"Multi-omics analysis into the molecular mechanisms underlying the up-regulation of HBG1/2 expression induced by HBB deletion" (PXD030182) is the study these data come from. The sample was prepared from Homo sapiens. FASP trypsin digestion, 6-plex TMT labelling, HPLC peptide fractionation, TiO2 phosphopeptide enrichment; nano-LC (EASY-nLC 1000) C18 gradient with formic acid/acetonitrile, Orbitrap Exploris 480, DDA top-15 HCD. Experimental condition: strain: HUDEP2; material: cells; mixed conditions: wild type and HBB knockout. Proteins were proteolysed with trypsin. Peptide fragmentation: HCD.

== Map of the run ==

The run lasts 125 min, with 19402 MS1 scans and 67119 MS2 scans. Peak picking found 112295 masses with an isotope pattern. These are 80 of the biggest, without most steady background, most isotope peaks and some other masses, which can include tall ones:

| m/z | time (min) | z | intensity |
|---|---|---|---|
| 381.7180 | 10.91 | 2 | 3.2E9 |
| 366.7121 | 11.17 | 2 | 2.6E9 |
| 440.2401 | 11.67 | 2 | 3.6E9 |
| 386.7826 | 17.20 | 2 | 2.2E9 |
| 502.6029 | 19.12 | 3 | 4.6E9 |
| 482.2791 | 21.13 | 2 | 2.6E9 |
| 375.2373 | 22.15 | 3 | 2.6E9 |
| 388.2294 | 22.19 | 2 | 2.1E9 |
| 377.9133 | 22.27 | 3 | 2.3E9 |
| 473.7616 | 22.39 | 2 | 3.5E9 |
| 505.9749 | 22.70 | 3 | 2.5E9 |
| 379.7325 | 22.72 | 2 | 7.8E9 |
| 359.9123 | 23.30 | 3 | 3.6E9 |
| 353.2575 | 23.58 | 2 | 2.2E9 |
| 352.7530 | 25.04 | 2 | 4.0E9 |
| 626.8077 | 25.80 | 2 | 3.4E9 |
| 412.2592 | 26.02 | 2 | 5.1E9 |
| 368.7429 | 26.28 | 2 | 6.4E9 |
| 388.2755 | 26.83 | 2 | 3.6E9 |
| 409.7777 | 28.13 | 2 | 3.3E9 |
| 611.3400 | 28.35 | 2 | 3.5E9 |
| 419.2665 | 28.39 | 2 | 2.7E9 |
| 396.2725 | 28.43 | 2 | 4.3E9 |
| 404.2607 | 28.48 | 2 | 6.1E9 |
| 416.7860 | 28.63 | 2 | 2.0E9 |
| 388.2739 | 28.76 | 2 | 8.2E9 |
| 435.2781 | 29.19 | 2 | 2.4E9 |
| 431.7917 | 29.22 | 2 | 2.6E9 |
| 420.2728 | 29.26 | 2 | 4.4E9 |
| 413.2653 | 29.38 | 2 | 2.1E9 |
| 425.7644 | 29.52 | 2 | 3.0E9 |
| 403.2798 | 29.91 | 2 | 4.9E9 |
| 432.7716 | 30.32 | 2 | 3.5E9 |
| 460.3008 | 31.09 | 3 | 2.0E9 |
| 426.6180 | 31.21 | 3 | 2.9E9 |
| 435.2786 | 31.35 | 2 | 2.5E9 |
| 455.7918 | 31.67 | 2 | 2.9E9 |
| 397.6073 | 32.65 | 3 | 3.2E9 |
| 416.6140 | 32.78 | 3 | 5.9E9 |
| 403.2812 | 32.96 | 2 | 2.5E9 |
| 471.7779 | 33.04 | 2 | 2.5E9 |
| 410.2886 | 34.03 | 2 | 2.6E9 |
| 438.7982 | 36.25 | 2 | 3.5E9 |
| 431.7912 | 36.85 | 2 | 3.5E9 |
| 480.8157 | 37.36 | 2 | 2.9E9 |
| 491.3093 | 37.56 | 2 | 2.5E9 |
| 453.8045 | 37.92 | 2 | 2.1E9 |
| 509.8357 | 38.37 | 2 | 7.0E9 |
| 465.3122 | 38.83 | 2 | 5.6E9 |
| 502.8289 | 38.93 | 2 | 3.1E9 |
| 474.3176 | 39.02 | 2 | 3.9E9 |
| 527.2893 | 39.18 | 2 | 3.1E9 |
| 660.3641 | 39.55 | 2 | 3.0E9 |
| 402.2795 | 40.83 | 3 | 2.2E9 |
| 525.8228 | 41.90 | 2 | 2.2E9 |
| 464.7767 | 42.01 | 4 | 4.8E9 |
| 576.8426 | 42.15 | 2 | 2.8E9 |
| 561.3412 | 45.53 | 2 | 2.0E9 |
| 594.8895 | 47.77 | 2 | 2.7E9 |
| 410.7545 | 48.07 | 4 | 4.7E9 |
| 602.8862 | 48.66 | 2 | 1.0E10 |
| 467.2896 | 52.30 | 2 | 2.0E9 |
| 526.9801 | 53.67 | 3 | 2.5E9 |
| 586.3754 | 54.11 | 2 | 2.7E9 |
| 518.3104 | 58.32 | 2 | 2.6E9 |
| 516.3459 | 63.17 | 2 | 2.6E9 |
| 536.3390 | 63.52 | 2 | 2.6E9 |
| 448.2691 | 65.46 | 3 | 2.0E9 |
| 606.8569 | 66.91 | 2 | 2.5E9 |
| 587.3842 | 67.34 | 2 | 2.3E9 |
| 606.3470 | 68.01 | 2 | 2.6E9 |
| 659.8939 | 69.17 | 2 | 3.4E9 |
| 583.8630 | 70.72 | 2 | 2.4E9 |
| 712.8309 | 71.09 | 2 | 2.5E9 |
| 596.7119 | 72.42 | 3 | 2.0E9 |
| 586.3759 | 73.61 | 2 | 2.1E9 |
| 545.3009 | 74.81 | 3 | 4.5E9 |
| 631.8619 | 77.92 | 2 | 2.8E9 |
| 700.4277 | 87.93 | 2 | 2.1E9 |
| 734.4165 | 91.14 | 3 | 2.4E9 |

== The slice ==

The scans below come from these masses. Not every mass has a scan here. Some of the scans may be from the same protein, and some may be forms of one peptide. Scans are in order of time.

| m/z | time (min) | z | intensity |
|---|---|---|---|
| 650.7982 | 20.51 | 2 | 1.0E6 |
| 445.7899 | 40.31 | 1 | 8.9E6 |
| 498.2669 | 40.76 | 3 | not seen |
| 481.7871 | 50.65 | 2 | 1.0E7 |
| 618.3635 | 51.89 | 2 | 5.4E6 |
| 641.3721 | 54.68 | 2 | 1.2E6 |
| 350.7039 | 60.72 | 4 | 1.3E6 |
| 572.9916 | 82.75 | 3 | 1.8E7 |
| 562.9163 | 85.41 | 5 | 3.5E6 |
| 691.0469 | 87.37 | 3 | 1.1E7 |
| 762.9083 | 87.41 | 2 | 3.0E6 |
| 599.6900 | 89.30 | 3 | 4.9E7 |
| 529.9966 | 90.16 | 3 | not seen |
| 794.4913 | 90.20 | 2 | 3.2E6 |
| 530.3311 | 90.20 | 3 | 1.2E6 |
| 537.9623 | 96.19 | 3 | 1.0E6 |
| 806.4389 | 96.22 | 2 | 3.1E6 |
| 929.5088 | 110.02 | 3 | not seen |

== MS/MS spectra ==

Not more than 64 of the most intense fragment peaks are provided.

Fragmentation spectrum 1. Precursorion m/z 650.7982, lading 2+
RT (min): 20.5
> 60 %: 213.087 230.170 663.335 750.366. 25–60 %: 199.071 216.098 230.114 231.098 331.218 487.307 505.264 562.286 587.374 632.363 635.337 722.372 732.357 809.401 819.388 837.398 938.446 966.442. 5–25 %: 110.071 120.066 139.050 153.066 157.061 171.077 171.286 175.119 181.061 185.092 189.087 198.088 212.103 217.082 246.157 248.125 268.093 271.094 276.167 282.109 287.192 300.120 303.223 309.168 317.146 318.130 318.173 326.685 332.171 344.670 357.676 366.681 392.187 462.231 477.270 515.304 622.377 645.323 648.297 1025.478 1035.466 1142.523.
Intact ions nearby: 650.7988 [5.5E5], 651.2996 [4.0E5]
Peaks accounted for: 120.066 y1, 248.125 y2, 331.218 b1, 505.264 b2, 562.286 b3, 663.335 b4, 750.366 b5, 837.398 b6, 966.442 b7, 230.114 y2-H2O, 231.098 y2-NH3, 317.146 y3-H2O, 318.130 y3-NH3, 645.323 b4-H2O, 732.357 b5-H2O, 819.388 b6-H2O, 1035.466 b8-H2O, 303.223 a1, 477.270 a2, 635.337 a4, 722.372 a5, 809.401 a6, 938.446 a7, 230.170 whole tag
Top hit: [+229.1629]-TC[+71.0371]GTSSESQT (prob. 0.90)

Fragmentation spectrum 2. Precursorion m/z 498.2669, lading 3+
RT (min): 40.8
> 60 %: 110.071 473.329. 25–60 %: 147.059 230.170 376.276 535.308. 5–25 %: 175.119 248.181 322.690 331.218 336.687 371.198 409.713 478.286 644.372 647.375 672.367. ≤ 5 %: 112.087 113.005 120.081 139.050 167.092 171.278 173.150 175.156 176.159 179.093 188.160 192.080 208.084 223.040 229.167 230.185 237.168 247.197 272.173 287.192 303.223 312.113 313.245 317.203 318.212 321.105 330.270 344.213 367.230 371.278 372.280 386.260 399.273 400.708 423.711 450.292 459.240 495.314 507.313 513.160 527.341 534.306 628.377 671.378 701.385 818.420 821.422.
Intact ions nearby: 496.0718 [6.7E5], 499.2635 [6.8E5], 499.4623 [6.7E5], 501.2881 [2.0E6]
Peaks accounted for: 376.276 y1, 473.329 y2, 237.168 y2 2+, 647.375 y3, 821.422 y4, 331.218 b1, 478.286 b2, 535.308 b3, 672.367 b4, 336.687 b4 2+, 423.711 b5 2+, 303.223 a1, 450.292 a2, 507.313 a3, 644.372 a4, 312.113 HC[+71.0371] internal, 110.071 imm. H, 120.081 imm. F, 230.170 whole tag
Top hit: [+229.1629]-TFGHC[+71.0371]C[+71.0371]PK[+229.1629] (prob. 0.85)

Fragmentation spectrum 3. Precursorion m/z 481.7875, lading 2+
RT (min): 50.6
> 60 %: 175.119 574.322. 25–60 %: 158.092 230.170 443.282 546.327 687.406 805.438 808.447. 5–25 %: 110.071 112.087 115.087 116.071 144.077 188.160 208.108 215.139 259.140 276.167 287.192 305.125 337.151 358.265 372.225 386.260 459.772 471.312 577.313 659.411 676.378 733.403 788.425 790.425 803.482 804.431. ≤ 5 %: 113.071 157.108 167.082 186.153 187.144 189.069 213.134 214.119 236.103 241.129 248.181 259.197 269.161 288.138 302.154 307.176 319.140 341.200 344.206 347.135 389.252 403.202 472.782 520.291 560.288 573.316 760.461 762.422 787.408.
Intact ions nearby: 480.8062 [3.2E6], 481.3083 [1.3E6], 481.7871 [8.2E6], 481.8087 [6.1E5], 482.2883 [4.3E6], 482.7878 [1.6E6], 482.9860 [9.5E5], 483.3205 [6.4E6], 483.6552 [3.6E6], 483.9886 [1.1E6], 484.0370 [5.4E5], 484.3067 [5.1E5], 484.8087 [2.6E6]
Peaks accounted for: 175.119 y1, 276.167 y2, 389.252 y3, 520.291 y4, 577.313 y5, 676.378 y6, 287.192 b1, 386.260 b2, 443.282 b3, 574.322 b4, 687.406 b5, 157.108 y1-H2O, 158.092 y1-NH3, 259.140 y2-NH3, 372.225 y3-NH3, 560.288 y5-NH3, 259.197 a1, 358.265 a2, 546.327 a4, 659.411 a5, 472.782 precursor-H2O 2+, 187.144 LT-CO internal, 189.069 GM internal, 215.139 LT internal, 288.138 VGM internal, 302.154 GML internal, 403.202 GMLT internal, 112.087 imm. R-NH3, 230.170 whole tag
Top hit: [TMT6plex]-GVGMLTR (prob. 0.99)

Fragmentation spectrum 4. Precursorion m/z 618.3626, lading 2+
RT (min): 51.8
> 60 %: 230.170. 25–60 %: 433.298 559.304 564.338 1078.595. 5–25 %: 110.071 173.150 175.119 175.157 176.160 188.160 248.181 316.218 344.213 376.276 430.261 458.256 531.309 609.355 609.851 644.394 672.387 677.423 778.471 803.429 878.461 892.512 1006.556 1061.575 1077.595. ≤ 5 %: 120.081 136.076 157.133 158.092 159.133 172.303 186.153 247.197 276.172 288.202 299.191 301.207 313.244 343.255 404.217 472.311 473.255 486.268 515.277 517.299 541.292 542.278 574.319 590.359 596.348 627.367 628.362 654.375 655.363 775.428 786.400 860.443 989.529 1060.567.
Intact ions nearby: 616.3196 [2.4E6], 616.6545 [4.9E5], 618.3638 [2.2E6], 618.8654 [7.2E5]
Peaks accounted for: 376.276 y1, 433.298 y2, 564.338 y3, 677.423 y4, 778.471 y5, 892.512 y6, 344.213 b1, 458.256 b2, 559.304 b3, 672.387 b4, 803.429 b5, 860.443 b6, 541.292 b3-H2O, 542.278 b3-NH3, 654.375 b4-H2O, 655.363 b4-NH3, 786.400 b5-NH3, 316.218 a1, 430.261 a2, 531.309 a3, 644.394 a4, 609.355 precursor-H2O 2+, 609.851 precursor-NH3 2+, 230.170 whole tag
Top hit: [TMT6plex]-NNTLMGK[TMT6plex] (prob. 0.99)

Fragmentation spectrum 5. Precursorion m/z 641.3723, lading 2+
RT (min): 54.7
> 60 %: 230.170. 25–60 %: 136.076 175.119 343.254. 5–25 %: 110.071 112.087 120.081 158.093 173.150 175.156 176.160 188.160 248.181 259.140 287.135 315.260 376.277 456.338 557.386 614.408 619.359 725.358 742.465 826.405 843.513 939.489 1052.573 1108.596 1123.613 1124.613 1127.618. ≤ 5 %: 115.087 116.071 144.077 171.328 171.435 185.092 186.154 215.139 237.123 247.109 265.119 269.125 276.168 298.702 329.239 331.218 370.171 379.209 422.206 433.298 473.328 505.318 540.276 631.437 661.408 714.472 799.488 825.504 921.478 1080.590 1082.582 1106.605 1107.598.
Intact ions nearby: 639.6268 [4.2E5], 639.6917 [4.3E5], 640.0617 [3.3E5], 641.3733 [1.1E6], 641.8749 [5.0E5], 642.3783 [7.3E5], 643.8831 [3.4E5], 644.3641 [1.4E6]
Peaks accounted for: 175.119 y1, 276.168 y2, 540.276 y4, 725.358 y6, 826.405 y7, 939.489 y8, 343.254 b1, 456.338 b2, 557.386 b3, 614.408 b4, 742.465 b5, 843.513 b6, 158.093 y1-NH3, 259.140 y2-NH3, 422.206 y3-NH3, 921.478 y8-H2O, 825.504 b6-H2O, 315.260 a1, 714.472 a5, 269.125 TGQ-H2O internal, 287.135 TGQ internal, 112.087 imm. R-NH3, 136.076 imm. Y, 230.170 whole tag
Top hit: [TMT6plex]-IITGQTYTR (prob. 0.99)

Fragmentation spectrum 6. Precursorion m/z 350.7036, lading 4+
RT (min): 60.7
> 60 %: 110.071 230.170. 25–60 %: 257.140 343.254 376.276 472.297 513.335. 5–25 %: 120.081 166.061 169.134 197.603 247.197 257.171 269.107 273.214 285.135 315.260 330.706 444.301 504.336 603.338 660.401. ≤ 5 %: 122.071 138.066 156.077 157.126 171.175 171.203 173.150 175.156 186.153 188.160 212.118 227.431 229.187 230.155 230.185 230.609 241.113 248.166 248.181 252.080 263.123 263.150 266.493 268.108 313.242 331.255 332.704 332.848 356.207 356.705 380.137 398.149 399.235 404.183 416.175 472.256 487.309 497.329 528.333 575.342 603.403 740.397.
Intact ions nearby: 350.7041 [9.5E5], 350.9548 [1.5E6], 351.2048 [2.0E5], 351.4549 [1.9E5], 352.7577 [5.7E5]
Peaks accounted for: 376.276 y1, 513.335 y2, 257.171 y2 2+, 660.401 y3, 330.706 y3 2+, 399.235 y4 2+, 266.493 y4 3+, 343.254 b1, 472.297 b2, 603.338 b3, 740.397 b4, 315.260 a1, 444.301 a2, 575.342 a3, 241.113 MH-CO internal, 257.140 HF-CO internal, 269.107 MH internal, 285.135 HF internal, 380.137 EMH-H2O internal, 398.149 EMH internal, 416.175 MHF internal, 110.071 imm. H, 120.081 imm. F, 230.170 whole tag
Top hit: [TMT6plex]-LEMHFHK[TMT6plex] (prob. 0.99)

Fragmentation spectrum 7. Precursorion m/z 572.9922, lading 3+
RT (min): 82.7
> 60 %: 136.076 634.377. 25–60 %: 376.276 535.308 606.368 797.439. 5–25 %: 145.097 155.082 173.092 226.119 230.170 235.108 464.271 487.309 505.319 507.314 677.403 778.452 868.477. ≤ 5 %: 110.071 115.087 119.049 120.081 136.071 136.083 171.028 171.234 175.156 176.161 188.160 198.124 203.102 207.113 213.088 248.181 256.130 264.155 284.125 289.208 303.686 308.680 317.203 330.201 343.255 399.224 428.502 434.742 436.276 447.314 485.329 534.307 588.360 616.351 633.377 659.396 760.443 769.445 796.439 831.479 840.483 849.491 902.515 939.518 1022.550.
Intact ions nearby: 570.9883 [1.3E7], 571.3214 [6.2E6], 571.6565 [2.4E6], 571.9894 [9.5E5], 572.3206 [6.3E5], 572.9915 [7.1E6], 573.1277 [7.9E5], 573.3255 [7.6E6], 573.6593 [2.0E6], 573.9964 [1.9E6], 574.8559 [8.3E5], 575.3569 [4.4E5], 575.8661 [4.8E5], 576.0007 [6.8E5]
Peaks accounted for: 376.276 y1, 505.319 y2, 606.368 y3, 303.686 y3 2+, 677.403 y4, 778.452 y5, 849.491 y6, 317.203 b1, 464.271 b2, 535.308 b3, 634.377 b4, 797.439 b5, 868.477 b6, 939.518 b7, 487.309 y2-H2O, 588.360 y3-H2O, 659.396 y4-H2O, 330.201 y4-H2O 2+, 760.443 y5-H2O, 831.479 y6-H2O, 902.515 y7-H2O, 1022.550 b8-H2O, 289.208 a1, 436.276 a2, 507.314 a3, 769.445 a5, 840.483 a6, 145.097 AT-CO internal, 155.082 AT-H2O internal, 173.092 AT internal, 207.113 YA-CO internal, 235.108 YA internal, 120.081 imm. F, 136.076 imm. Y, 230.170 whole tag
Top hit: [TMT6plex]-SFAVYAATATEK[TMT6plex] (prob. 0.99)

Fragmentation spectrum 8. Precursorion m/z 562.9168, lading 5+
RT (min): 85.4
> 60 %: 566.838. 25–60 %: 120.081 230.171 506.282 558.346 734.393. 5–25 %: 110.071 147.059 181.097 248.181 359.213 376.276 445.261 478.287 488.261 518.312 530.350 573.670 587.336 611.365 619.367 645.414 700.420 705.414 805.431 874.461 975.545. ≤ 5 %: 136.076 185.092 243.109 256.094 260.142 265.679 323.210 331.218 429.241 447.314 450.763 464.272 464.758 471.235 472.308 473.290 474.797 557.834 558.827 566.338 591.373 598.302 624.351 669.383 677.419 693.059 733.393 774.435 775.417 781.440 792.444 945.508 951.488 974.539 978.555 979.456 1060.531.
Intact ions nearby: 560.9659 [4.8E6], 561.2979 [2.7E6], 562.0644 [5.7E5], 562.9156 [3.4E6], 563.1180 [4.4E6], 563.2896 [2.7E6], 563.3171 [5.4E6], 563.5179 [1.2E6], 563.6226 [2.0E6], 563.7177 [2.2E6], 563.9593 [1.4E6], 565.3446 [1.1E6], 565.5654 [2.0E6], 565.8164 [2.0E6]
Peaks accounted for: 376.276 y1, 447.314 y2, 645.414 y4, 323.210 y4 2+, 474.797 y6 2+, 518.312 y7 2+, 566.838 y8 2+, 624.351 y9 2+, 573.670 y11 3+, 611.365 y12 3+, 669.383 y13 3+, 693.059 y14 3+, 359.213 b1, 506.282 b2, 619.367 b3, 734.393 b4, 805.431 b5, 530.350 y3-H2O, 265.679 y3-H2O 2+, 557.834 y8-H2O 2+, 331.218 a1, 478.287 a2, 591.373 a3, 185.092 PS internal, 472.308 NK[+229.1629] internal, 473.290 K[+229.1629]D internal, 488.261 PSFR internal, 587.336 NK[+229.1629]D internal, 700.420 LNK[+229.1629]D internal, 120.081 imm. F, 230.171 whole tag
Top hit: [+229.1629]-EFIDAC[+71.0371]LNK[+229.1629]DPSFRPTAK[+229.1629] (prob. 0.90)

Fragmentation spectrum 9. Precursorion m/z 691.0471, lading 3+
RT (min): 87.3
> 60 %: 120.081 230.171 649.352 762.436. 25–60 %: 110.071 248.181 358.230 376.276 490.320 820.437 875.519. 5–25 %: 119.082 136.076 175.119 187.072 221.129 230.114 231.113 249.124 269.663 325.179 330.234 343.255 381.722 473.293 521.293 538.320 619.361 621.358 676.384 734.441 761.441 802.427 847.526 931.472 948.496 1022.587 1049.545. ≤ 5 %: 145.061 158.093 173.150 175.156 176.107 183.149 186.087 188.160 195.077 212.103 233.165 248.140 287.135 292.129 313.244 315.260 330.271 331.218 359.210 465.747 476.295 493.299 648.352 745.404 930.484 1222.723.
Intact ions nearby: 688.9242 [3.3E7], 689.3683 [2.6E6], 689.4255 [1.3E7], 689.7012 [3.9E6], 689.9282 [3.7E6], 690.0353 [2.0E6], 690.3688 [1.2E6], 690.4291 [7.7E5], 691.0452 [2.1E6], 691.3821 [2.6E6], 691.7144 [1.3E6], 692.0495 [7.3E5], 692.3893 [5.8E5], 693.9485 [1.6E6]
Peaks accounted for: 376.276 y1, 490.320 y2, 619.361 y3, 676.384 y4, 820.437 y6, 948.496 y7, 1049.545 y8, 358.230 b1, 521.293 b2, 649.352 b3, 762.436 b4, 875.519 b5, 1022.587 b6, 473.293 y2-NH3, 802.427 y6-H2O, 930.484 y7-H2O, 931.472 y7-NH3, 465.747 y7-H2O 2+, 745.404 b4-NH3, 330.234 a1, 493.299 a2, 621.358 a3, 734.441 a4, 847.526 a5, 145.061 GS internal, 158.093 QG-CO internal, 186.087 QG internal, 187.072 GE internal, 212.103 TQ-H2O internal, 221.129 FT-CO internal, 230.114 TQ internal, 231.113 FT-H2O internal, 249.124 FT internal, 287.135 TQG internal, 292.129 YQ internal, 120.081 imm. F, 136.076 imm. Y, 230.171 whole tag
Top hit: [TMT6plex]-QYQLLFTQGSGENK[TMT6plex] (prob. 0.99)

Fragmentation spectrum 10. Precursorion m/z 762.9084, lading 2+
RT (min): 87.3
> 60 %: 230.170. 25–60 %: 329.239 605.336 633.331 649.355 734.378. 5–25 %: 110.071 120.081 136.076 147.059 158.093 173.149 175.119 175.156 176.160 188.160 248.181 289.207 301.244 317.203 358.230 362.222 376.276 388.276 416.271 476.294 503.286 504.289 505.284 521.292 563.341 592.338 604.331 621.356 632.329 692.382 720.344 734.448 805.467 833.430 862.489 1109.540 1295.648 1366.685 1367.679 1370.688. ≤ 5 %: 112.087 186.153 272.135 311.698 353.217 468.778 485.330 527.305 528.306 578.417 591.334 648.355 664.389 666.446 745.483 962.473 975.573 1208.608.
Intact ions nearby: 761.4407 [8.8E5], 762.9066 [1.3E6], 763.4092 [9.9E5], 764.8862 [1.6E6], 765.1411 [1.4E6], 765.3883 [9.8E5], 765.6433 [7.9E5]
Peaks accounted for: 175.119 y1, 720.344 y6, 833.430 y7, 962.473 y8, 1109.540 y9, 1208.608 y10, 317.203 b1, 416.271 b2, 563.341 b3, 692.382 b4, 805.467 b5, 862.489 b6, 975.573 b7, 158.093 y1-NH3, 272.135 y2-NH3, 289.207 a1, 388.276 a2, 664.389 a4, 112.087 imm. R-NH3, 120.081 imm. F, 230.170 whole tag
Top hit: [+229.1629]-SVFEIGLC[+71.0371]SNR (prob. 0.90)

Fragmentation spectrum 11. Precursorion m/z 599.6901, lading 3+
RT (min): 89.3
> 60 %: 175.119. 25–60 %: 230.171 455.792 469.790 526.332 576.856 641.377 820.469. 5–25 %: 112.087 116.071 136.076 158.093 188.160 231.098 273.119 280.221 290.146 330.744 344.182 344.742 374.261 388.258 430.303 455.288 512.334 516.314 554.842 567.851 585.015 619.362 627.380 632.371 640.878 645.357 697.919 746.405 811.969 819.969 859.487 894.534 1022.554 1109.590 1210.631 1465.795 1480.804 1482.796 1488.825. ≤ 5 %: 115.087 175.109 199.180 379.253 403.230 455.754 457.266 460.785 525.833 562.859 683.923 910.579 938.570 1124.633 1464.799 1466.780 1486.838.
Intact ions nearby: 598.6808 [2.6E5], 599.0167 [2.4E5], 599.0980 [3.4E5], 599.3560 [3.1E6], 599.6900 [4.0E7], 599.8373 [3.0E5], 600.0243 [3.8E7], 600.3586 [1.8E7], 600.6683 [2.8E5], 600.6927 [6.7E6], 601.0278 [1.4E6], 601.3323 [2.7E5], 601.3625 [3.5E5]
Peaks accounted for: 175.119 y1, 290.146 y2, 403.230 y3, 516.314 y4, 645.357 y5, 746.405 y6, 859.487 y7, 1022.554 y8, 1109.590 y9, 1210.631 y10, 344.742 b2 2+, 388.258 b3 2+, 938.570 b4, 469.790 b4 2+, 526.332 b5 2+, 576.856 b6 2+, 641.377 b7 2+, 697.919 b8 2+, 811.969 b10 2+, 158.093 y1-NH3, 273.119 y2-NH3, 379.253 b3-H2O 2+, 460.785 b4-H2O 2+, 567.851 b6-H2O 2+, 632.371 b7-H2O 2+, 910.579 a4, 231.098 TE internal, 344.182 LTE internal, 457.266 LTEL internal, 112.087 imm. R-NH3, 136.076 imm. Y, 230.171 whole tag
Top hit: [TMT6plex]-K[TMT6plex]TSYLTELIDR (prob. 0.99)

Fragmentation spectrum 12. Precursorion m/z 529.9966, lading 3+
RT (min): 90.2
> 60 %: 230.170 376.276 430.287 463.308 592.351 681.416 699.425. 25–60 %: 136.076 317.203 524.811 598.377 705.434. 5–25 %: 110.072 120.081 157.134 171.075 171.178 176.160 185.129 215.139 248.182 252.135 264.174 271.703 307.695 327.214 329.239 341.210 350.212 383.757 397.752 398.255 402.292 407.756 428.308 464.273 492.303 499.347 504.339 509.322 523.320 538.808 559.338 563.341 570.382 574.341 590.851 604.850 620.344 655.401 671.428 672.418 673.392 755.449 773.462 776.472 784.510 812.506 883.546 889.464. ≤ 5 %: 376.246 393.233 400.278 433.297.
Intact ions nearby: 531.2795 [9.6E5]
Peaks accounted for: 376.276 y1, 463.308 y2, 592.351 y3, 705.434 y4, 776.472 y5, 317.203 b1, 430.287 b2, 598.377 b4, 699.425 b5, 812.506 b6, 883.546 b7, 574.341 y3-H2O, 681.416 b5-H2O, 402.292 a2, 499.347 a3, 570.382 a4, 671.428 a5, 784.510 a6, 157.134 LA-CO internal, 185.129 LA internal, 215.139 TL internal, 230.170 whole tag
Top hit: [TMT6plex]-SIPATLALESK[TMT6plex] (prob. 0.99)

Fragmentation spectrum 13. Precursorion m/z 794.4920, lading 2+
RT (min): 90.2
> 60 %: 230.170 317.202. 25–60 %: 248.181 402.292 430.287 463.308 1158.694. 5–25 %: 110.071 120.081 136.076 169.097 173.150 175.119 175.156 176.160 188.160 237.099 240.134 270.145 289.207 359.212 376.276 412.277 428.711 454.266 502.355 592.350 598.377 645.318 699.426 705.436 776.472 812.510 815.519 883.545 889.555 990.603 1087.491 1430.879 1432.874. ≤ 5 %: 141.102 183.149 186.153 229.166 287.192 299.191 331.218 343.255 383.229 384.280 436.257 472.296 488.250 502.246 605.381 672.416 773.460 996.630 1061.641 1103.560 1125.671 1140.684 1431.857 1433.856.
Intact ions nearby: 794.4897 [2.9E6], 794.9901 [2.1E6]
Same neutral mass as scan 12, at another charge and at about the same time. The peaks in common include that scan's b5, b6, b7, y1, y2, y3, y4 and y5.
Peaks accounted for: 376.276 y1, 463.308 y2, 592.350 y3, 705.436 y4, 776.472 y5, 889.555 y6, 990.603 y7, 1061.641 y8, 1158.694 y9, 317.202 b1, 430.287 b2, 598.377 b4, 699.426 b5, 812.510 b6, 883.545 b7, 996.630 b8, 1125.671 b9, 1140.684 y9-H2O, 412.277 b2-H2O, 289.207 a1, 402.292 a2, 141.102 PA-CO internal, 169.097 PA internal, 270.145 PAT internal, 383.229 IPAT internal, 454.266 PATLA internal, 230.170 whole tag
Top hit: [TMT6plex]-SIPATLALESK[TMT6plex] (prob. 0.99)

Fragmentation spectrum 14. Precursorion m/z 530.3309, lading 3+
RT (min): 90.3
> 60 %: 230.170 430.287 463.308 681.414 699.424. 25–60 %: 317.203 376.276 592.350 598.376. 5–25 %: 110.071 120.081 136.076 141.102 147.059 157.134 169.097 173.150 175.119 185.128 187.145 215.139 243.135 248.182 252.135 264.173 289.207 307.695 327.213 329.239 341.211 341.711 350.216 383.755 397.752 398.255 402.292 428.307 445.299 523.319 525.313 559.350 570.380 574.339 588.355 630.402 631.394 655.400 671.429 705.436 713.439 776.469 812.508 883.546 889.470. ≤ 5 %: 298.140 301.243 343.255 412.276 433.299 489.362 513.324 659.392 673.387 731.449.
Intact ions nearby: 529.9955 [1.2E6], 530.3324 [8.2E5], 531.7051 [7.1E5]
Peaks accounted for: 376.276 y1, 463.308 y2, 592.350 y3, 705.436 y4, 776.469 y5, 317.203 b1, 430.287 b2, 598.376 b4, 699.424 b5, 812.508 b6, 883.546 b7, 445.299 y2-H2O, 574.339 y3-H2O, 412.276 b2-H2O, 681.414 b5-H2O, 289.207 a1, 402.292 a2, 570.380 a4, 671.429 a5, 141.102 PA-CO internal, 157.134 LA-CO internal, 169.097 PA internal, 185.128 LA internal, 187.145 TL-CO internal, 215.139 TL internal, 243.135 LE internal, 230.170 whole tag
Top hit: [TMT6plex]-SIPATLALESK[TMT6plex] at M+1 (prob. 0.99)

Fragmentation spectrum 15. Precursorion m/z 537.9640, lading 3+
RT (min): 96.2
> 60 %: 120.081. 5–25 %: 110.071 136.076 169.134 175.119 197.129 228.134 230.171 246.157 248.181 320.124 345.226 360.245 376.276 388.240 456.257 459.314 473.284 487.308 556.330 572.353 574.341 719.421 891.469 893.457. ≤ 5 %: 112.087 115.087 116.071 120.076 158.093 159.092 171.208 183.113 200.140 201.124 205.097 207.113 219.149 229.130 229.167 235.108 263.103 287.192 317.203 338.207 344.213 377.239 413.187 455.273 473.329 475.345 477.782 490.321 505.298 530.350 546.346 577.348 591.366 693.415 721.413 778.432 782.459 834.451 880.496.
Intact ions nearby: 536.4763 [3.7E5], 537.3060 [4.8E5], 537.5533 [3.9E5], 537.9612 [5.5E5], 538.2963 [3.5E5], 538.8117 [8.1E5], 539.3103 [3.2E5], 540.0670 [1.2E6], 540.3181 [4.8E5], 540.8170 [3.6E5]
Peaks accounted for: 175.119 y1, 246.157 y2, 345.226 y3, 473.284 y4, 572.353 y5, 719.421 y6, 834.451 y7, 891.469 y8, 287.192 b1, 388.240 b2, 487.308 b3, 574.341 b4, 721.413 b5, 778.432 b6, 893.457 b7, 158.093 y1-NH3, 229.130 y2-NH3, 455.273 y4-H2O, 456.257 y4-NH3, 556.330 b4-H2O, 360.245 a2, 459.314 a3, 546.346 a4, 693.415 a5, 183.113 TV-H2O internal, 200.140 VQ-CO internal, 201.124 TV internal, 205.097 FG internal, 207.113 SF-CO internal, 228.134 VQ internal, 235.108 SF internal, 263.103 DF internal, 320.124 FGD internal, 112.087 imm. R-NH3, 120.081 imm. F, 230.171 whole tag
Top hit: [TMT6plex]-GTVSFGDFVQVAR (prob. 0.99)

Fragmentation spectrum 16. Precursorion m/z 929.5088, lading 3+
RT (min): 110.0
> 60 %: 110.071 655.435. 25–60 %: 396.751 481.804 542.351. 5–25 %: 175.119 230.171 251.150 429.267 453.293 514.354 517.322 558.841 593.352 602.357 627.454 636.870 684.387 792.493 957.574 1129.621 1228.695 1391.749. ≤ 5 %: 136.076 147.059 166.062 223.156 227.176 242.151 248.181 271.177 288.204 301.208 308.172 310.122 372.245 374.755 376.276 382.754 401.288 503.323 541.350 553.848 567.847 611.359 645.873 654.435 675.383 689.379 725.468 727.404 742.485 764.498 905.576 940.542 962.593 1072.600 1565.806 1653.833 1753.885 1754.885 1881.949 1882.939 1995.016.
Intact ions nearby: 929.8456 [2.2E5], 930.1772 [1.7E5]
Peaks accounted for: 175.119 y1, 288.204 y2, 401.288 y3, 627.454 y5, 742.485 y6, 957.574 y8, 1072.600 y9, 1129.621 y10, 1228.695 y11, 1391.749 y12, 1565.806 y13, 1753.885 y15, 1881.949 y17, 1995.016 y18, 301.208 b1, 372.245 b2, 429.267 b3, 542.351 b4, 655.435 b5, 792.493 b6, 396.751 b6 2+, 905.576 b7, 453.293 b7 2+, 962.593 b8, 481.804 b8 2+, 517.322 b9 2+, 567.847 b10 2+, 611.359 b11 2+, 271.177 y2-NH3, 940.542 y8-NH3, 558.841 b10-H2O 2+, 602.357 b11-H2O 2+, 689.379 b12-H2O 2+, 514.354 a4, 764.498 a6, 223.156 IH-CO internal, 227.176 II internal, 242.151 AGI internal, 251.150 IH internal, 308.172 HLG internal, 110.071 imm. H, 136.076 imm. Y, 230.171 whole tag, 1754.885 y15 13C, 1882.939 y17 13C
Top hit: [+229.1629]-AAGIIHLGATSC[+71.0371]YVGDNTDLIILR (prob. 0.90)

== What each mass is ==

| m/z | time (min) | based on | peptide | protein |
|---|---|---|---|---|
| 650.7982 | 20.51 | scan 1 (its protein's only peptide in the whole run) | [+229.1629]-TC[+71.0371]GTSSESQT | PLD6 (rests on one peptide) |
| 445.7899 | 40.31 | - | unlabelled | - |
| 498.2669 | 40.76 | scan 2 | [+229.1629]-TFGHC[+71.0371]C[+71.0371]PK[+229.1629] | ADSL |
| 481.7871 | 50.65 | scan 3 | [TMT6plex]-GVGMLTR | NCKAP1 |
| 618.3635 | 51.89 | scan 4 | [TMT6plex]-NNTLMGK[TMT6plex] | ATP2C1 |
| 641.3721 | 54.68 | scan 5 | [TMT6plex]-IITGQTYTR | ADSL |
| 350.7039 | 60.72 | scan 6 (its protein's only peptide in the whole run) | [TMT6plex]-LEMHFHK[TMT6plex] | IFRD1 (rests on one peptide) |
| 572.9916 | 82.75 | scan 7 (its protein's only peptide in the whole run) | [TMT6plex]-SFAVYAATATEK[TMT6plex] | PLEKHF2 (rests on one peptide) |
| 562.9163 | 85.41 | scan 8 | [+229.1629]-EFIDAC[+71.0371]LNK[+229.1629]DPSFRPTAK[+229.1629] | STK26 |
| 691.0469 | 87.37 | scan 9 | [TMT6plex]-QYQLLFTQGSGENK[TMT6plex] | HM13 |
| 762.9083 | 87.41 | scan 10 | [+229.1629]-SVFEIGLC[+71.0371]SNR | ATP2C1 |
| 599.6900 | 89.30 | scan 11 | [TMT6plex]-K[TMT6plex]TSYLTELIDR | STK26 (or a close relative) |
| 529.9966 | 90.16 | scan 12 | [TMT6plex]-SIPATLALESK[TMT6plex] | STXBP4 |
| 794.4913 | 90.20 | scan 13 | [TMT6plex]-SIPATLALESK[TMT6plex] | STXBP4 |
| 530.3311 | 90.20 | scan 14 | [TMT6plex]-SIPATLALESK[TMT6plex] at M+1 | STXBP4 |
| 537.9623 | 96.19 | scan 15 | [TMT6plex]-GTVSFGDFVQVAR | STXBP4 |
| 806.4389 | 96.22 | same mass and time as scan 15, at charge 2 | [TMT6plex]-GTVSFGDFVQVAR | STXBP4 |
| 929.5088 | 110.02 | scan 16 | [+229.1629]-AAGIIHLGATSC[+71.0371]YVGDNTDLIILR | ADSL |

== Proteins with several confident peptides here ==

- Scans 2, 5 and 16: 3 peptides of Adenylosuccinate lyase (ADSL, P30566). These scans cover residues 94-125 and 237-245 of its 484 residues.
- Scans 4 and 10: 2 peptides of Calcium-transporting ATPase type 2C member 1 (ATP2C1, P98194). These scans cover residues 418-424 and 832-842 of its 919 residues.
- Scans 8 and 11: 2 peptides of Serine/threonine-protein kinase 26 (STK26, Q9P289). These scans cover residues 249-266 and 280-290 of its 416 residues. 1 of the peptides could also come from a close relative.
- Scans 12, 13, 14 and 15: 2 peptides of Syntaxin-binding protein 4 (STXBP4, Q6ZWJ1). These scans cover residues 249-261 and 473-483 of its 553 residues.